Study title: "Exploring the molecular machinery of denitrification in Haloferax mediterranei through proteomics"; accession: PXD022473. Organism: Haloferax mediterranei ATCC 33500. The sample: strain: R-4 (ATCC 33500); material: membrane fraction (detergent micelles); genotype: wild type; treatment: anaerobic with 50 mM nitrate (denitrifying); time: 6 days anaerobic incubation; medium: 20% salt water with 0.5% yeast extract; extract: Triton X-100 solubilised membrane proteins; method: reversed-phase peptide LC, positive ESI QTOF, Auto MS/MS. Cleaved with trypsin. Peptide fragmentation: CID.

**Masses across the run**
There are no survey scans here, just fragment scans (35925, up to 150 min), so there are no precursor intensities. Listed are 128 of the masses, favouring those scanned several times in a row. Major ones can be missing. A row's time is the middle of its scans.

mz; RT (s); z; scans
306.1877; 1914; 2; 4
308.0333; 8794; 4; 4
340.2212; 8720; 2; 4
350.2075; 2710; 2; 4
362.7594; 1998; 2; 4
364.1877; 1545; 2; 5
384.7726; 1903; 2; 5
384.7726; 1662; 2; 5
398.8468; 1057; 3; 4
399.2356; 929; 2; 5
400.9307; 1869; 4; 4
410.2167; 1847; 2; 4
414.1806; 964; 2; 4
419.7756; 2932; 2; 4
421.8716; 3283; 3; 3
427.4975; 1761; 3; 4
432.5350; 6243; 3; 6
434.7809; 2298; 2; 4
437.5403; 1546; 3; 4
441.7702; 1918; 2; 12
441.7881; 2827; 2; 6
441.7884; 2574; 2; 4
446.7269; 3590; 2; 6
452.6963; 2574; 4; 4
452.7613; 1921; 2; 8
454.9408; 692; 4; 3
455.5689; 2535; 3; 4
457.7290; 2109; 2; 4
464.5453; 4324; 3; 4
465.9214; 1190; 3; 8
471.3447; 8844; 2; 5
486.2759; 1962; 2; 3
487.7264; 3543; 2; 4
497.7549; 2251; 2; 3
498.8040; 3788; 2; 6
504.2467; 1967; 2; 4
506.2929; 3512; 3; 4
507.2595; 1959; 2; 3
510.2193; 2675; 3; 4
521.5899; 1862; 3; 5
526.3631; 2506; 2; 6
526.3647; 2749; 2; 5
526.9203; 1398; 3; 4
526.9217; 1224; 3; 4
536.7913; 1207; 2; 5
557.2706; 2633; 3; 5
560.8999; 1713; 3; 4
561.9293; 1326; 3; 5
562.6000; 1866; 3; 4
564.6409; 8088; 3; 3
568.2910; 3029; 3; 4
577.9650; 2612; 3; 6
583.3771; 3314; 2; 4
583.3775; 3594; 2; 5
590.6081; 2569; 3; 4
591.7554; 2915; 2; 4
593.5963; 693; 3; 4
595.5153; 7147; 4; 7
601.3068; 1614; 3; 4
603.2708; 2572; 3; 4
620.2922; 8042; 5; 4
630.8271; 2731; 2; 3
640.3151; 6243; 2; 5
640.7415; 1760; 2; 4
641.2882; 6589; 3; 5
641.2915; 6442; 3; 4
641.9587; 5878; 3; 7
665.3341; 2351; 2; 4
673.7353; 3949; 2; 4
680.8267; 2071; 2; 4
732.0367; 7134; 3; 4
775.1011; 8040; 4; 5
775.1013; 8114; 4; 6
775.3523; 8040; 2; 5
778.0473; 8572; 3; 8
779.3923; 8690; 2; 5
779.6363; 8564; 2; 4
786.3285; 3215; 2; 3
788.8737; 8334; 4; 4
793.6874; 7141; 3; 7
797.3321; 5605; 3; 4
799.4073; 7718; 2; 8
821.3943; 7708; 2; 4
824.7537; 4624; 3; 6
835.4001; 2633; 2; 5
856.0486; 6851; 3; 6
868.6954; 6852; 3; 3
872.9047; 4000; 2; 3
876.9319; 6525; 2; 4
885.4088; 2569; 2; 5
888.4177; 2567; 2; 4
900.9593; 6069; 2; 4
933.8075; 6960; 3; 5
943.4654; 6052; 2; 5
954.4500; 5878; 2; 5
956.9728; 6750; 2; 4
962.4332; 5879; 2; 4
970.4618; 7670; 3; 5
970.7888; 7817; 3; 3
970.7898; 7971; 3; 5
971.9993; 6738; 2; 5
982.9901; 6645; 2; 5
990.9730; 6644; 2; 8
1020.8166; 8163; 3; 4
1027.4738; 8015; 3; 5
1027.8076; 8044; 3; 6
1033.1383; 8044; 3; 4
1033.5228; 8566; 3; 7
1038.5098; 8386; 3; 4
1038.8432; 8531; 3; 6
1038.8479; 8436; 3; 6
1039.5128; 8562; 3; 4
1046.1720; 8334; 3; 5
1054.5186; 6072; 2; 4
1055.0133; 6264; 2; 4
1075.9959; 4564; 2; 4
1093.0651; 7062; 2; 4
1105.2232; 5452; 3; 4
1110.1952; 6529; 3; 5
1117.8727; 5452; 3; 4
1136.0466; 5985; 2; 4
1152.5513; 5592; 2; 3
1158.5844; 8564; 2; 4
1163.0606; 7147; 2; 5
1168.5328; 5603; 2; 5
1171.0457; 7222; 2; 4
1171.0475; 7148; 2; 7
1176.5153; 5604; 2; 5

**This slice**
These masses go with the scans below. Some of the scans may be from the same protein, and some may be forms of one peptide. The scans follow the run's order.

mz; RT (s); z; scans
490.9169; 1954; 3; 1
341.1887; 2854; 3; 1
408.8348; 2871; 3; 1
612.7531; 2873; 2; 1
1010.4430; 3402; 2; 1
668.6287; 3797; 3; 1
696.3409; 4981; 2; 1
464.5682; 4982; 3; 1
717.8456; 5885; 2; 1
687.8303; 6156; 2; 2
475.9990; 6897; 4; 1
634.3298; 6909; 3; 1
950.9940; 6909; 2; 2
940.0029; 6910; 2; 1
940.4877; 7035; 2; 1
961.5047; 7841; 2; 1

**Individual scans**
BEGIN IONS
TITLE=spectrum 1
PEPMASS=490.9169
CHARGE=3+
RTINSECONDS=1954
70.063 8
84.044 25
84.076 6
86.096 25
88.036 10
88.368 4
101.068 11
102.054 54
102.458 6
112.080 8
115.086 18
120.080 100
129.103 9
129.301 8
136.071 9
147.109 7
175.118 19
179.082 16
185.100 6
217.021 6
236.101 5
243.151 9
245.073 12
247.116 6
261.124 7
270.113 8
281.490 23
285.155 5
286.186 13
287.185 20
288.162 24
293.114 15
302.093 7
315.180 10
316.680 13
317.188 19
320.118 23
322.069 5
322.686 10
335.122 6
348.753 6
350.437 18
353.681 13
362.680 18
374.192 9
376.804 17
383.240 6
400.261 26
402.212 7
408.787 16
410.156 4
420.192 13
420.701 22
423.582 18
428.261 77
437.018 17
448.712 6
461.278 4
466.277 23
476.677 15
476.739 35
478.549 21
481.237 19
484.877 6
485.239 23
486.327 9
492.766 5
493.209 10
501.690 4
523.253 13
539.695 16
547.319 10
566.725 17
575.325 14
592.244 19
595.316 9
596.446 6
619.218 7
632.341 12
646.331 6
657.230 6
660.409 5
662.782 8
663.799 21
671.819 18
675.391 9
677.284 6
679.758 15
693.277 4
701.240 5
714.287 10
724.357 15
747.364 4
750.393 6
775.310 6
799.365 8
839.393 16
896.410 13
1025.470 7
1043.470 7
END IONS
Candidate: RSALFGDEEYRK
Conf.: firm, 99%
Peak assignments: 466.277 is y(3); 595.316 is y(4); 724.357 is y(5); 362.680 is y(5)^2; 839.393 is y(6); 420.192 is y(6)^2; 896.410 is y(7); 448.712 is y(7)^2; 1043.470 is y(8); 315.180 is b(3); 428.261 is b(4); 575.325 is b(5); 632.341 is b(6); 316.680 is b(6)^2; 747.364 is b(7); 374.192 is b(7)^2; 129.103 is y(1)-H2O; 286.186 is y(2)-NH3; 353.681 is y(5)-H2O^2; 1025.470 is y(8)-H2O; 287.185 is a(3); 485.239 is parent-NH3^3; 84.044 is E-H2O immonium; 86.096 is L/I immonium; 102.054 is E immonium; 120.080 is F immonium

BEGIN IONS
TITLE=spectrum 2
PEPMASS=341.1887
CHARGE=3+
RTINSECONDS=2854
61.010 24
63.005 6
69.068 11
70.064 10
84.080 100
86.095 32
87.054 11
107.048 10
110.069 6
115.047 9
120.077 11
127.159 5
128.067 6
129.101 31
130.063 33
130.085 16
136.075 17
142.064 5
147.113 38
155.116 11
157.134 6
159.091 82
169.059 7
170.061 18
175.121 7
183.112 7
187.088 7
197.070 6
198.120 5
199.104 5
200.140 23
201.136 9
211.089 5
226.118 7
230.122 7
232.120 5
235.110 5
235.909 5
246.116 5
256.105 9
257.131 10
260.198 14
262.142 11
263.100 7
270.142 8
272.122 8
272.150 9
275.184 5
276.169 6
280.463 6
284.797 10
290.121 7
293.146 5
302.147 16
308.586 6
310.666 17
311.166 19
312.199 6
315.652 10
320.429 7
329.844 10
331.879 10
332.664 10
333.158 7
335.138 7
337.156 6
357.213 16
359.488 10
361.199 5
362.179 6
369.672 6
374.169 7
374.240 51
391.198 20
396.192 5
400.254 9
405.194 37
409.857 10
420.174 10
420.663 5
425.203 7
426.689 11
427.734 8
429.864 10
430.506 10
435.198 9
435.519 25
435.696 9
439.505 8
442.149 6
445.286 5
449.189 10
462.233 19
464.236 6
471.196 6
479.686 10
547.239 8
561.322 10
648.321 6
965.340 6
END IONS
Candidate: KFDAWNIK
Conf.: firm, 99%
Peak assignments: 147.113 is y(1); 260.198 is y(2); 374.240 is y(3); 276.169 is b(2); 391.198 is b(3); 462.233 is b(4); 648.321 is b(5); 129.101 is y(1)-H2O; 130.085 is y(1)-NH3; 357.213 is y(3)-NH3; 272.150 is y(4)-NH3^2; 374.169 is b(3)-NH3; 315.652 is b(5)-H2O^2; 84.080 is K-NH3 immonium; 86.095 is L/I immonium; 87.054 is N immonium; 159.091 is W immonium

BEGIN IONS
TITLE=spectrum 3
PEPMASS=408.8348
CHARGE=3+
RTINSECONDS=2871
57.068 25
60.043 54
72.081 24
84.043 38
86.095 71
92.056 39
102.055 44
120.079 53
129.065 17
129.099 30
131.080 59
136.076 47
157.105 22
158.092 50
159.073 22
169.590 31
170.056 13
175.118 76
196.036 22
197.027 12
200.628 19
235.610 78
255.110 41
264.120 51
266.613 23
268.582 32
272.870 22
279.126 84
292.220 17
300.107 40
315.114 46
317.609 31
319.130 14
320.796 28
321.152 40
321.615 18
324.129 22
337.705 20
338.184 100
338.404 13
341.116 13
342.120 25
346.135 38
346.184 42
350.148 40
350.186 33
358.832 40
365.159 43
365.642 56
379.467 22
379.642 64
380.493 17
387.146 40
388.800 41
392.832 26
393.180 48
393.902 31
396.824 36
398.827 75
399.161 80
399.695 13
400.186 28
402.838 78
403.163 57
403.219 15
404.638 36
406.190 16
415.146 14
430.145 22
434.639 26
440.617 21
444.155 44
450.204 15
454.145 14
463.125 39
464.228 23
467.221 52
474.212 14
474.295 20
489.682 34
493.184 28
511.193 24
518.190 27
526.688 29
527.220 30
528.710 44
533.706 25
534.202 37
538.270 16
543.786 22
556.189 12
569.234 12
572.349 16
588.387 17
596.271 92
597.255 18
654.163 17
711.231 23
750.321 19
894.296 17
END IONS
Candidate: SALFGDEEYR + a calcium ion in place of two protons (+37.947 Da) (site open)
Conf.: good, 90%
Peak assignments: 175.118 is y(1); 338.184 is y(2); 467.221 is y(3); 596.271 is y(4); 533.706 is y(8)^2; 569.234 is y(9)^2; 158.092 is y(1)-NH3; 321.152 is y(2)-NH3; 450.204 is y(3)-NH3; 60.043 is a(1); 131.080 is a(2); 403.163 is parent-NH3^3; 84.043 is E-H2O immonium; 86.095 is L/I immonium; 102.055 is E immonium; 120.079 is F immonium; 136.076 is Y immonium

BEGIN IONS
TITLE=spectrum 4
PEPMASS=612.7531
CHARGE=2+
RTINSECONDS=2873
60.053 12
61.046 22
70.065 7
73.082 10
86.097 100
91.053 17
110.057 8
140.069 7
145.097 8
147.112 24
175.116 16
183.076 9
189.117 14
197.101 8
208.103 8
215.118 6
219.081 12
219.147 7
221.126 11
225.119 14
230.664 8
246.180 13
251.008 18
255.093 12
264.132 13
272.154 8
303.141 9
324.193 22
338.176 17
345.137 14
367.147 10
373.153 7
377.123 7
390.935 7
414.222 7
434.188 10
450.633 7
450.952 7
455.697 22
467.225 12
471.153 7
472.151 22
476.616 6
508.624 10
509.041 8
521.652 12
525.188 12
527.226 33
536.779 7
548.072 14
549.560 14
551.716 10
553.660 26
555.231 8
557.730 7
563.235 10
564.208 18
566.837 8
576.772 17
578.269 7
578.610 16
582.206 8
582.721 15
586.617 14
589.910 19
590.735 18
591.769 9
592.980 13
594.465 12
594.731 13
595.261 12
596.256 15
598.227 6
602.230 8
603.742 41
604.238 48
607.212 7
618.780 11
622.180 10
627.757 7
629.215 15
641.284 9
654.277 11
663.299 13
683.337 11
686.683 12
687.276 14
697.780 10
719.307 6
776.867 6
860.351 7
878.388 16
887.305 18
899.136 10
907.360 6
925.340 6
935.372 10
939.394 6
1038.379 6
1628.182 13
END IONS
Candidate: not identified

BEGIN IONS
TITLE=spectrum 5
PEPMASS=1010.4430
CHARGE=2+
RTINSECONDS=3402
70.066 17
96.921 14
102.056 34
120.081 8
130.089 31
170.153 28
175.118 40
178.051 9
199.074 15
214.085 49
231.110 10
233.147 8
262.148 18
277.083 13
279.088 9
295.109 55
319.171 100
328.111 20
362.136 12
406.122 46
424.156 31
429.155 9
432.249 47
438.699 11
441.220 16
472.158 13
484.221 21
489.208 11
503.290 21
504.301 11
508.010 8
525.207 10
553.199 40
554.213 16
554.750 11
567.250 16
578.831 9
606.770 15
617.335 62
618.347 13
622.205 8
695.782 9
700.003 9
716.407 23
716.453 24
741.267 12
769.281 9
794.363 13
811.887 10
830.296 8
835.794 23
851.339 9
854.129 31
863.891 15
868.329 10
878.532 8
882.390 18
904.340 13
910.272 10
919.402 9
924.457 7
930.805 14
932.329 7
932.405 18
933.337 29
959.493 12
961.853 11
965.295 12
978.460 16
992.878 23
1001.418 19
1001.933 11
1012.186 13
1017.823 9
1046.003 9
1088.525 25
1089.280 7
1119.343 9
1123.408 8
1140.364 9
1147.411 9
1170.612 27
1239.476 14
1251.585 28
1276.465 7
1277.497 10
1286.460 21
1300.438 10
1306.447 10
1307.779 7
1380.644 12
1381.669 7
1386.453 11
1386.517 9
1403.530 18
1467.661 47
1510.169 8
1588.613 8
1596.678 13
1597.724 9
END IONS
Candidate: FM[Oxidation]EESEYENEVNALGSR
Conf.: firm, 99%
Peak assignments: 175.118 is y(1); 262.148 is y(2); 319.171 is y(3); 432.249 is y(4); 503.290 is y(5); 617.335 is y(6); 716.407 is y(7); 959.493 is y(9); 1088.525 is y(10); 1251.585 is y(11); 1380.644 is y(12); 1467.661 is y(13); 1596.678 is y(14); 295.109 is b(2); 424.156 is b(3); 553.199 is b(4); 769.281 is b(6); 932.329 is b(7); 1403.530 is b(11); 1588.613 is b(13); 231.110 is b(2)-CH4SO; 622.205 is b(5)-H2O; 868.329 is b(7)-CH4SO; 1286.460 is b(10)-H2O; 1386.517 is b(11)-NH3; 904.340 is a(7); 1001.418 is parent-H2O^2; 1001.933 is parent-NH3^2; 120.081 is F immonium

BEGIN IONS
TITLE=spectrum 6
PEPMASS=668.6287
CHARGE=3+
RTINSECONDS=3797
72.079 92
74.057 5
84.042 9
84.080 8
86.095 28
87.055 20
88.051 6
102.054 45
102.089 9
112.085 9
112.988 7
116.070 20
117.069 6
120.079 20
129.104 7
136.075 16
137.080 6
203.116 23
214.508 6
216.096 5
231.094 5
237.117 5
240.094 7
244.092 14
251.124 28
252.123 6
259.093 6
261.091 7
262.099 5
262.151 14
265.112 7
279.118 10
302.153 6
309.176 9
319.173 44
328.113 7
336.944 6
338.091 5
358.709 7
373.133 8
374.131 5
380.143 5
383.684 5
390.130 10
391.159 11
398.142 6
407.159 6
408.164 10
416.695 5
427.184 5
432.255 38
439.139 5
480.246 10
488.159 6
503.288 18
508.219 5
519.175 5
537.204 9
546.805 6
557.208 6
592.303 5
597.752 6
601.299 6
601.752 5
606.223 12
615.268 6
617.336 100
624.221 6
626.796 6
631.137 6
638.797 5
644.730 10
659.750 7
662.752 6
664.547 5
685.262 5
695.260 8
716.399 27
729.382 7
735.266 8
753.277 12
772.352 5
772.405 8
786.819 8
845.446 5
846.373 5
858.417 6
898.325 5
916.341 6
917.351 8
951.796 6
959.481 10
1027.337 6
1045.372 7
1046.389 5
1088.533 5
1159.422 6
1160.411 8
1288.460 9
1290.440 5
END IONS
Compared with scan 5, this peptide measures about 16.01 Da lighter. Recurring here: that scan's y(2), y(3), y(4), y(5), y(6), y(7), y(9) and y(10). Moved by the same mass: scan 5's b(4) to 537.204, b(6) to 753.277, b(7) to 916.341.
Candidate: FMEESEYENEVNALGSR
Conf.: firm, 99%
Peak assignments: 262.151 is y(2); 319.173 is y(3); 432.255 is y(4); 503.288 is y(5); 617.336 is y(6); 309.176 is y(6)^2; 716.399 is y(7); 358.709 is y(7)^2; 845.446 is y(8); 959.481 is y(9); 480.246 is y(9)^2; 1088.533 is y(10); 279.118 is b(2); 408.164 is b(3); 537.204 is b(4); 753.277 is b(6); 916.341 is b(7); 1045.372 is b(8); 1159.422 is b(9); 1288.460 is b(10); 606.223 is b(5)-H2O; 735.266 is b(6)-H2O; 898.325 is b(7)-H2O; 251.124 is a(2); 216.096 is EN-CO internal; 244.092 is EN internal; 259.093 is EE internal; 261.091 is ME internal; 373.133 is ENE internal; 380.143 is SEY internal; 390.130 is MEE internal; 407.159 is YEN internal; 72.079 is V immonium; 86.095 is L/I immonium; 87.055 is N immonium; 102.054 is E immonium; 112.085 is R-NH3 immonium; 120.079 is F immonium; 136.075 is Y immonium

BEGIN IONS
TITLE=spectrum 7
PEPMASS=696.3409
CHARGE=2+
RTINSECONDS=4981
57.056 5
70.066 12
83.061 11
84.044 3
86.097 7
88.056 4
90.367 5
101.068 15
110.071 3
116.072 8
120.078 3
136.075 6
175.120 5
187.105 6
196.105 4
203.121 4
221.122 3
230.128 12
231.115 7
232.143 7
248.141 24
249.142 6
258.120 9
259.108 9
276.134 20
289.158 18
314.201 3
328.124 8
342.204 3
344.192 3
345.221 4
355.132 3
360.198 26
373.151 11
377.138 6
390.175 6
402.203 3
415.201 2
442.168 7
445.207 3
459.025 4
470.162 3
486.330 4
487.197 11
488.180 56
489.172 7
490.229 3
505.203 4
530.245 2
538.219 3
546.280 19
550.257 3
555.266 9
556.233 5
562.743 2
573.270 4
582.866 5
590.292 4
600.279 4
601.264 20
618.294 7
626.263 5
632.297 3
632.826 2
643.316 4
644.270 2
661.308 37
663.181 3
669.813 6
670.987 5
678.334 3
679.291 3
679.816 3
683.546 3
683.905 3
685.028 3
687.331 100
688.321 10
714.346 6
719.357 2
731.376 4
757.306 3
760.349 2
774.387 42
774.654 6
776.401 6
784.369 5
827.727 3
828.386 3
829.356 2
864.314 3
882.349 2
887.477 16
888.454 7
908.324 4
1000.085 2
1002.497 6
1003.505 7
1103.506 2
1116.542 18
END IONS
Candidate: QFNDILDWAGGR
Conf.: firm, 99%
Peak assignments: 175.120 is y(1); 232.143 is y(2); 289.158 is y(3); 360.198 is y(4); 546.280 is y(5); 661.308 is y(6); 774.387 is y(7); 887.477 is y(8); 1002.497 is y(9); 1116.542 is y(10); 632.297 is y(11)^2; 276.134 is b(2); 390.175 is b(3); 505.203 is b(4); 618.294 is b(5); 731.376 is b(6); 1103.506 is b(9); 644.270 is y(6)-NH3; 550.257 is y(10)-NH3^2; 258.120 is b(2)-H2O; 259.108 is b(2)-NH3; 373.151 is b(3)-NH3; 487.197 is b(4)-H2O; 488.180 is b(4)-NH3; 600.279 is b(5)-H2O; 601.264 is b(5)-NH3; 714.346 is b(6)-NH3; 828.386 is b(7)-H2O; 829.356 is b(7)-NH3; 248.141 is a(2); 590.292 is a(5); 687.331 is parent-H2O^2; 342.204 is DIL internal; 490.229 is FNDI internal; 84.044 is Q-NH3 immonium; 86.097 is L/I immonium; 120.078 is F immonium; 1003.505 is y(9) 13C

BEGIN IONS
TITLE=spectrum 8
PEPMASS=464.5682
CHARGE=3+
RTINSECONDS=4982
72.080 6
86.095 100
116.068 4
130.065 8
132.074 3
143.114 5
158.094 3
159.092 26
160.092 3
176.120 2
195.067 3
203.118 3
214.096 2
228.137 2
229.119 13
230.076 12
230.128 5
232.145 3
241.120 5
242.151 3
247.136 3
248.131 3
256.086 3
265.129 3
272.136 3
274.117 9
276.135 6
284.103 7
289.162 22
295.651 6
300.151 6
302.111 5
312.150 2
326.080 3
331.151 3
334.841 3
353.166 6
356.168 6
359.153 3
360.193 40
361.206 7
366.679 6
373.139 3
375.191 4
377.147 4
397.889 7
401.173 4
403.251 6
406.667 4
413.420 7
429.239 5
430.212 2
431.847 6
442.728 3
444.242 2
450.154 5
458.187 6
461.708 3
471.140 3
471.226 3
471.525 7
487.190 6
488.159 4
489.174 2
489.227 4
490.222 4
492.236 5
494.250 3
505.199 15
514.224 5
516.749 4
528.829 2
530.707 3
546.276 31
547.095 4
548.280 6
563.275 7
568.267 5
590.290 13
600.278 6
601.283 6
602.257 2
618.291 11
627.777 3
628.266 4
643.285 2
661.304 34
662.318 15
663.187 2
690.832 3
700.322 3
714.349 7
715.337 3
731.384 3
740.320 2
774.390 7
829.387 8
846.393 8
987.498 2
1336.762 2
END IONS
Same neutral mass as scan 7, in a different charge state and at about the same time. Shared peaks include that scan's b(4), b(5), b(6), y(3), y(4), y(5), y(6) and y(7).
Candidate: QFNDILDWAGGR
Conf.: good, 90%
Peak assignments: 289.162 is y(3); 360.193 is y(4); 546.276 is y(5); 661.304 is y(6); 331.151 is y(6)^2; 774.390 is y(7); 444.242 is y(8)^2; 276.135 is b(2); 505.199 is b(4); 618.291 is b(5); 731.384 is b(6); 846.393 is b(7); 158.094 is y(1)-NH3; 272.136 is y(3)-NH3; 265.129 is y(5)-NH3^2; 643.285 is y(6)-H2O; 487.190 is b(4)-H2O; 600.278 is b(5)-H2O; 714.349 is b(6)-NH3; 829.387 is b(7)-NH3; 590.290 is a(5); 229.119 is DI internal; 230.076 is ND internal; 274.117 is DW-CO internal; 302.111 is DW internal; 377.147 is FND internal; 86.095 is L/I immonium; 159.092 is W immonium

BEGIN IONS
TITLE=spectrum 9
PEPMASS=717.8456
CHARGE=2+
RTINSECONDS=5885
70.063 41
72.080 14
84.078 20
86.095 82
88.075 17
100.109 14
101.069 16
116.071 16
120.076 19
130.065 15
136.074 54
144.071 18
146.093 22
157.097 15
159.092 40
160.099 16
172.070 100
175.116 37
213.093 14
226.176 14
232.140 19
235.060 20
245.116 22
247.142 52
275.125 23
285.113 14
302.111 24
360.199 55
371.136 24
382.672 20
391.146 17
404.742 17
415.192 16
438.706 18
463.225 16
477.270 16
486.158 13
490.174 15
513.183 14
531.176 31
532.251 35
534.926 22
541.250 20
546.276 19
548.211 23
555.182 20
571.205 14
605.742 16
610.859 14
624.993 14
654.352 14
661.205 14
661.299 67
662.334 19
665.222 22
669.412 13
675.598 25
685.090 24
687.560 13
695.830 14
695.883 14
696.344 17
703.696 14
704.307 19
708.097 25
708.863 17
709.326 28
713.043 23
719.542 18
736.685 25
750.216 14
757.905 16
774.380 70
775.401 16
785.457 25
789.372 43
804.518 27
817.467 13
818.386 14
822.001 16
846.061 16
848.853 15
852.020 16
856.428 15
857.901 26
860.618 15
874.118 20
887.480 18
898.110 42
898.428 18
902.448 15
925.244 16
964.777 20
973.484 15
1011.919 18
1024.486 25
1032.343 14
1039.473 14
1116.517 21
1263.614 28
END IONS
Compared with scan 8, this peptide measures about 42.99 Da heavier. Shared peaks include scan 8's y(4) and y(5). Moved by the same mass: scan 8's b(5) to 661.299, b(6) to 774.380.
Candidate: [Carbamyl]-QFNDILDWAGGR
Conf.: good, 90%
Peak assignments: 175.116 is y(1); 232.140 is y(2); 360.199 is y(4); 546.276 is y(5); 887.480 is y(8); 1263.614 is y(11); 172.070 is b(1); 548.211 is b(4); 661.299 is b(5); 774.380 is b(6); 302.111 is b(2)-NH3; 531.176 is b(4)-NH3; 709.326 is parent-NH3^2; 86.095 is L/I immonium; 159.092 is W immonium

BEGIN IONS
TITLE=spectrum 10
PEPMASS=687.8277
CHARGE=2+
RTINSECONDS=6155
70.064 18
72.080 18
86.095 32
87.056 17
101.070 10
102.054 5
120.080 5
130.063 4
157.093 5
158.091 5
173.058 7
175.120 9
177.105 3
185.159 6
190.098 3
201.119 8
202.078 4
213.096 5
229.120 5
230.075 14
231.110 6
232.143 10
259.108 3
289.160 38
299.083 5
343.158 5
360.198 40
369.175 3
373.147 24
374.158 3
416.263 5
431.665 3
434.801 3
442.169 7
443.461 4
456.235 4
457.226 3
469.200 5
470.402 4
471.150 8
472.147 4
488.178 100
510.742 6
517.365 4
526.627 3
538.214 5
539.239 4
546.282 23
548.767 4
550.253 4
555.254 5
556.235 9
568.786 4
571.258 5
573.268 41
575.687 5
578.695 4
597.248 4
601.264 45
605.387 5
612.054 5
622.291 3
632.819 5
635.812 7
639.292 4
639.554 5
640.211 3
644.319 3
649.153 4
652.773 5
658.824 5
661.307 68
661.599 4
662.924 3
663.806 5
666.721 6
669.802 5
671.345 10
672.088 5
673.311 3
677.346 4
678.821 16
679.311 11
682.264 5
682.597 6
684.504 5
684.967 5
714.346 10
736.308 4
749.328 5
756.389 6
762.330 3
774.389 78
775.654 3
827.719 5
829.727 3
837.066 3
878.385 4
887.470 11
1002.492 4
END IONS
Compared with scan 7, the neutral mass is about 17.03 Da lighter. The peaks in common include that scan's y(2), y(3), y(4), y(5), y(6), y(7), y(8) and y(9). Shifted by that mass: scan 7's b(2) to 259.108, b(3) to 373.147, b(4) to 488.178, b(5) to 601.264, b(6) to 714.346.
Candidate: [Gln->pyro-Glu]-QFNDILDWAGGR
Conf.: firm, 99%
Peak assignments: 175.120 is y(1); 232.143 is y(2); 289.160 is y(3); 360.198 is y(4); 546.282 is y(5); 661.307 is y(6); 774.389 is y(7); 887.470 is y(8); 1002.492 is y(9); 259.108 is b(2); 373.147 is b(3); 488.178 is b(4); 601.264 is b(5); 714.346 is b(6); 158.091 is y(1)-NH3; 756.389 is y(7)-H2O; 550.253 is y(10)-NH3^2; 471.150 is b(4)-NH3; 231.110 is a(2); 573.268 is a(5); 678.821 is parent-H2O^2; 679.311 is parent-NH3^2; 229.120 is DI internal; 230.075 is ND internal; 343.158 is NDI internal; 457.226 is DILD internal; 86.095 is L/I immonium; 87.056 is N immonium; 101.070 is Q immonium; 120.080 is F immonium

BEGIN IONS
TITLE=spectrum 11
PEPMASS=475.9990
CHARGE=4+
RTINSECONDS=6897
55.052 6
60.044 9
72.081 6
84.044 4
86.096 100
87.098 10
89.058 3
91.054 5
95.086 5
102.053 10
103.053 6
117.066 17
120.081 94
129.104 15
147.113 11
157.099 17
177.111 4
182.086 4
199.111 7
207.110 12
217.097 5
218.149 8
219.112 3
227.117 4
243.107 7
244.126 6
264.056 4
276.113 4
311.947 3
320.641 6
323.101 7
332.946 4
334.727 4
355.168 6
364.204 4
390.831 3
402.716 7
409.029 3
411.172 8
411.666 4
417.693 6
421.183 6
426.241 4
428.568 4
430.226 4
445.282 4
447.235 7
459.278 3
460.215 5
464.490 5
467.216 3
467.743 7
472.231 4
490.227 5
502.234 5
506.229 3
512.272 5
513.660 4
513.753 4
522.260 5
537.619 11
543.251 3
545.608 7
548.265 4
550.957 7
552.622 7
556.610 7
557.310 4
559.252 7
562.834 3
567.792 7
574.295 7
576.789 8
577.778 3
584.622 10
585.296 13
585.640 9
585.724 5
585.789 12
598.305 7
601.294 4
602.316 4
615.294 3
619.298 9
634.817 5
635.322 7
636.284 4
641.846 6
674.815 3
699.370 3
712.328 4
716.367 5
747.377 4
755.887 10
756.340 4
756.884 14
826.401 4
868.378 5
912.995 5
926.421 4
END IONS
Candidate: no peptide assigned

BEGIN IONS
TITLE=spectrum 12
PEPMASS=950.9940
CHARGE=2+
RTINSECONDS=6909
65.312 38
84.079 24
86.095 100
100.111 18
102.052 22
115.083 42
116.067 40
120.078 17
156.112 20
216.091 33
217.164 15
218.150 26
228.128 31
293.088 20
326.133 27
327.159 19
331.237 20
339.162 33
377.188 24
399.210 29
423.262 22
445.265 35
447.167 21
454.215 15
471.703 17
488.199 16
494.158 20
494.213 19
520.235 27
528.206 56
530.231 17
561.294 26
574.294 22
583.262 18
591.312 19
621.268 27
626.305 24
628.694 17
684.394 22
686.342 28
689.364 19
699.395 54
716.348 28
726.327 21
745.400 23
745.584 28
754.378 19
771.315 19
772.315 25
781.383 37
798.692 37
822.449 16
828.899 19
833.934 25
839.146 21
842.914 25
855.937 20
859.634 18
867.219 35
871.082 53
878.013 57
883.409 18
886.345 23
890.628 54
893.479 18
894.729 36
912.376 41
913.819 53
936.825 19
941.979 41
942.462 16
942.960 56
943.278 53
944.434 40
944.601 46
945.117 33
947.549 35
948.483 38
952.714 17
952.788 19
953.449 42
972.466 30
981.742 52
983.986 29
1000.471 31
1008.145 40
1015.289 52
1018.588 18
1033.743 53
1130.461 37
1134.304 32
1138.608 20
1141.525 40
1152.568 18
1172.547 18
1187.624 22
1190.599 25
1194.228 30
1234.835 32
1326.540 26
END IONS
Candidate: unassigned

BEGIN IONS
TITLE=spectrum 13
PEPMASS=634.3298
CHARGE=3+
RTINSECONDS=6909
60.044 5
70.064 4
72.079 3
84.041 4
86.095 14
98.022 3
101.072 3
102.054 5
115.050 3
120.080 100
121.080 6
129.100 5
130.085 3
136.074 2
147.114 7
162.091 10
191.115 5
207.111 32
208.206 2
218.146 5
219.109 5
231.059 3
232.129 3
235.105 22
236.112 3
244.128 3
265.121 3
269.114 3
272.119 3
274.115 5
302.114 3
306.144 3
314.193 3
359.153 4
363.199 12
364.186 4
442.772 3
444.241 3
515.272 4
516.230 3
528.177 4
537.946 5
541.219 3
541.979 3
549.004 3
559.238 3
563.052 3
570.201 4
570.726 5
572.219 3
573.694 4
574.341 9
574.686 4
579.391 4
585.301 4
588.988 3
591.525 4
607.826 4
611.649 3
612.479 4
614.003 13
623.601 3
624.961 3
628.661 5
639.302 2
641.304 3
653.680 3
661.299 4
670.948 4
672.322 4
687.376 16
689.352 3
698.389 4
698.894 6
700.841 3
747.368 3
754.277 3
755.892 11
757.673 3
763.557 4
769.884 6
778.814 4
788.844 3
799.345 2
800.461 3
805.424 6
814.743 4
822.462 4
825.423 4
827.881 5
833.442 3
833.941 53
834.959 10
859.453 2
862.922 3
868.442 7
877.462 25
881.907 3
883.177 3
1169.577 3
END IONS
Candidate: FSGVDLIEFALNQNLAK + a sodium ion in place of a proton (+21.982 Da) (site open)
Conf.: good, 90%
Peak assignments: 147.114 is y(1); 218.146 is y(2); 687.376 is y(6); 800.461 is y(7); 1169.577 is y(10); 585.301 is y(10)^2; 698.389 is y(12)^2; 755.892 is y(13)^2; 805.424 is y(14)^2; 833.941 is y(15)^2; 877.462 is y(16)^2; 235.105 is b(2); 129.100 is y(1)-H2O; 130.085 is y(1)-NH3; 825.423 is y(15)-NH3^2; 868.442 is y(16)-H2O^2; 274.115 is b(3)-H2O; 207.111 is a(2); 628.661 is parent-NH3^3; 244.128 is SGV internal; 359.153 is SGVD internal; 60.044 is S immonium; 72.079 is V immonium; 86.095 is L/I immonium; 120.080 is F immonium; 698.894 is y(12)^2 13C

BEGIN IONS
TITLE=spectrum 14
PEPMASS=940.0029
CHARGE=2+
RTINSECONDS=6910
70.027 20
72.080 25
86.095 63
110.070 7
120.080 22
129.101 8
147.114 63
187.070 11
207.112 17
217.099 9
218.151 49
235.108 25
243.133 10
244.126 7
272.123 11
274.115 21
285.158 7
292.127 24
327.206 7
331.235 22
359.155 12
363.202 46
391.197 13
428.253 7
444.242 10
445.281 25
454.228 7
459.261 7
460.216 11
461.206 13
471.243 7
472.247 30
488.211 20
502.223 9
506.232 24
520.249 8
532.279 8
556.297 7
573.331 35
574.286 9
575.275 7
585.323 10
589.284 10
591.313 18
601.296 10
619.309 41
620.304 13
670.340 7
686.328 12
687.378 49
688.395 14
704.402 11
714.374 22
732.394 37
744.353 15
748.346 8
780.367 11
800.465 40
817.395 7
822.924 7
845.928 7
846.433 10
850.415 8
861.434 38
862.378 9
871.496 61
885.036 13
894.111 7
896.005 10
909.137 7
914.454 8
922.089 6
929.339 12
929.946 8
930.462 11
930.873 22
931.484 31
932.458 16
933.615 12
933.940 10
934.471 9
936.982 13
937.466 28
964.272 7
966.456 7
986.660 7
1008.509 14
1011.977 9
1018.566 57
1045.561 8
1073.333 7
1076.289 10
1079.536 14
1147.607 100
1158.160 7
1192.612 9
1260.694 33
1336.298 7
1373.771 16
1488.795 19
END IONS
Against scan 13, the neutral mass is about 21.98 Da lighter. Shared peaks include scan 13's b(2), y(1), y(2), y(6) and y(7). Shifted by that mass: scan 13's y(10) to 1147.607.
Candidate: FSGVDLIEFALNQNLAK
Conf.: firm, 99%
Peak assignments: 147.114 is y(1); 218.151 is y(2); 331.235 is y(3); 445.281 is y(4); 573.331 is y(5); 687.378 is y(6); 800.465 is y(7); 871.496 is y(8); 1018.566 is y(9); 1147.607 is y(10); 1260.694 is y(11); 1373.771 is y(12); 1488.795 is y(13); 235.108 is b(2); 292.127 is b(3); 391.197 is b(4); 506.232 is b(5); 619.309 is b(6); 732.394 is b(7); 861.434 is b(8); 1008.509 is b(9); 1079.536 is b(10); 1192.612 is b(11); 129.101 is y(1)-H2O; 428.253 is y(4)-NH3; 670.340 is y(6)-NH3; 217.099 is b(2)-H2O; 274.115 is b(3)-H2O; 488.211 is b(5)-H2O; 601.296 is b(6)-H2O; 714.374 is b(7)-H2O; 207.112 is a(2); 363.202 is a(4); 591.313 is a(6); 704.402 is a(7); 931.484 is parent-NH3^2; 243.133 is IE internal; 272.123 is GVD internal; 359.155 is SGVD internal; 471.243 is DLIE internal; 72.080 is V immonium; 86.095 is L/I immonium; 120.080 is F immonium

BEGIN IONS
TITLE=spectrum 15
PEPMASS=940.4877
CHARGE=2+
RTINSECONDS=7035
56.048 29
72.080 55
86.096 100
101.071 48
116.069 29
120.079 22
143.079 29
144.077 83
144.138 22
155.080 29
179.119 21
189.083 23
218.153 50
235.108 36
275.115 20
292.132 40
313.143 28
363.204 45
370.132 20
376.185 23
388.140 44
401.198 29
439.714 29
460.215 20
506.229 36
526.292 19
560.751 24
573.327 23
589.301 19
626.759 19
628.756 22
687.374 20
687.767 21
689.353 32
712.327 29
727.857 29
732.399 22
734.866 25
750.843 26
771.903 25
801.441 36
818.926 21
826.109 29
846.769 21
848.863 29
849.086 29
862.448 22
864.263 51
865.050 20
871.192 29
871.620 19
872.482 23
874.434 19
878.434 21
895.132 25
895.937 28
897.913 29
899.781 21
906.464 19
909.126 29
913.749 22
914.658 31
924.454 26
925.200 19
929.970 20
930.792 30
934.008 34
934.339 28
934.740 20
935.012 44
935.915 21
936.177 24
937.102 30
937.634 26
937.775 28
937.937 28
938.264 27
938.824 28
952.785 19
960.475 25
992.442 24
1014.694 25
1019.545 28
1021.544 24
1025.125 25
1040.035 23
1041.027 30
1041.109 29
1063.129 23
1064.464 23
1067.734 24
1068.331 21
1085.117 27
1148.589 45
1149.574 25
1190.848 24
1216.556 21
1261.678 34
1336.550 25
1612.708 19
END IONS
Relative to scan 14, this peptide measures about 0.97 Da heavier. The peaks in common include that scan's b(2), b(3), b(5), b(7), y(2) and y(5). Shifted by that mass: that scan's y(7) to 801.441, y(8) to 872.482, y(9) to 1019.545, y(10) to 1148.589, y(11) to 1261.678.
Candidate: FSGVDLIEFALN[Deamidated]QNLAK
Conf.: tentative, 60%
Other contenders: another sequence or form (tentative, 40%)
Peak assignments: 218.153 is y(2); 573.327 is y(5); 801.441 is y(7); 872.482 is y(8); 1019.545 is y(9); 1148.589 is y(10); 1261.678 is y(11); 235.108 is b(2); 292.132 is b(3); 506.229 is b(5); 732.399 is b(7); 72.080 is V immonium; 86.096 is L/I immonium; 101.071 is Q immonium; 120.079 is F immonium

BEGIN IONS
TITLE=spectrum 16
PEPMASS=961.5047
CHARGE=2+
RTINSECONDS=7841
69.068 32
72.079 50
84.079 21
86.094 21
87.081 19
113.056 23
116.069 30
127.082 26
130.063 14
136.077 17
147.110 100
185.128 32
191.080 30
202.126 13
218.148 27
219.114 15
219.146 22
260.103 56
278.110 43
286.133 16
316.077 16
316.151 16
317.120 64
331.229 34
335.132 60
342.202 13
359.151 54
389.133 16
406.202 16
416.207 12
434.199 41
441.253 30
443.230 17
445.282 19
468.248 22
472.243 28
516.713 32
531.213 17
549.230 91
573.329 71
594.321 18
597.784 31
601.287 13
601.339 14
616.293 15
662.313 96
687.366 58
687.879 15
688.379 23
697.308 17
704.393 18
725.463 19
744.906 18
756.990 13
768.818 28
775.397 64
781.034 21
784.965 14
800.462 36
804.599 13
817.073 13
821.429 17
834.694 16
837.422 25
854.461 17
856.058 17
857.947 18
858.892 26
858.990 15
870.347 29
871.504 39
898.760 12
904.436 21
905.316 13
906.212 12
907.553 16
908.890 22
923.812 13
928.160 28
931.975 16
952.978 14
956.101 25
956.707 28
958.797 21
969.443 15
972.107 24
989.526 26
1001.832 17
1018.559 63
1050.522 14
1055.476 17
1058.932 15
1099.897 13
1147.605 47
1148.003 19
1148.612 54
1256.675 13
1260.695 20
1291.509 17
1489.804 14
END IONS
Against scan 14, the neutral mass is about 43.00 Da heavier. Recurring here: that scan's y(4), y(5), y(6), y(7), y(8), y(9), y(10) and y(11). Shifted by that mass: scan 14's b(2) to 278.110, b(3) to 335.132, b(4) to 434.199, b(5) to 549.230, b(6) to 662.313.
Candidate: [Carbamyl]-FSGVDLIEFALNQNLAK
Conf.: good, 90%
Peak assignments: 147.110 is y(1); 218.148 is y(2); 331.229 is y(3); 445.282 is y(4); 573.329 is y(5); 687.366 is y(6); 800.462 is y(7); 871.504 is y(8); 1018.559 is y(9); 1147.605 is y(10); 1260.695 is y(11); 744.906 is y(13)^2; 191.080 is b(1); 278.110 is b(2); 335.132 is b(3); 434.199 is b(4); 549.230 is b(5); 662.313 is b(6); 775.397 is b(7); 904.436 is b(8); 854.461 is y(8)-NH3; 857.947 is y(16)-NH3^2; 260.103 is b(2)-H2O; 317.120 is b(3)-H2O; 531.213 is b(5)-H2O; 952.978 is parent-NH3^2; 185.128 is AL internal; 342.202 is DLI internal; 359.151 is SGVD internal; 72.079 is V immonium; 84.079 is K-NH3 immonium; 86.094 is L/I immonium; 1148.612 is y(10) 13C

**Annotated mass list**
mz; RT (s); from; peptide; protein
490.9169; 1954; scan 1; RSALFGDEEYRK; atpC
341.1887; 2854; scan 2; KFDAWNIK; atpC
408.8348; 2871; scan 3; SALFGDEEYR, carrying a calcium ion in place of two protons (+37.947 Da) at an undetermined site; atpC
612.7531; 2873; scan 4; unknown; -
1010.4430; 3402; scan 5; FM[Oxidation]EESEYENEVNALGSR; atpC
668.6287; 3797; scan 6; FMEESEYENEVNALGSR; atpC
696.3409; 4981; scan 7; QFNDILDWAGGR; atpC
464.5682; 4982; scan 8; QFNDILDWAGGR; atpC
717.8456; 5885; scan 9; [Carbamyl]-QFNDILDWAGGR; atpC
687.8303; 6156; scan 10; [Gln->pyro-Glu]-QFNDILDWAGGR; atpC
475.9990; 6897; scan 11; unknown; -
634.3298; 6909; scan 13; FSGVDLIEFALNQNLAK plus a sodium ion in place of a proton (+21.982 Da), site not determined; atpC
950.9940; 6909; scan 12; unknown; -
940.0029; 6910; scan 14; FSGVDLIEFALNQNLAK; atpC
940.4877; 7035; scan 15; FSGVDLIEFALN[Deamidated]QNLAK (uncertain); atpC, if the peptide is right
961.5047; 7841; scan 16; [Carbamyl]-FSGVDLIEFALNQNLAK; atpC

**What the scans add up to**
- Scans 1, 2, 3, 5, 6, 7, 8, 9, 10, 13, 14 and 16: 6 peptides of A-type ATP synthase subunit C (atpC, I3R1C9). These scans cover residues 20-31, 43-88 and 99-106 of its 348 residues. Scan 15 may belong here too.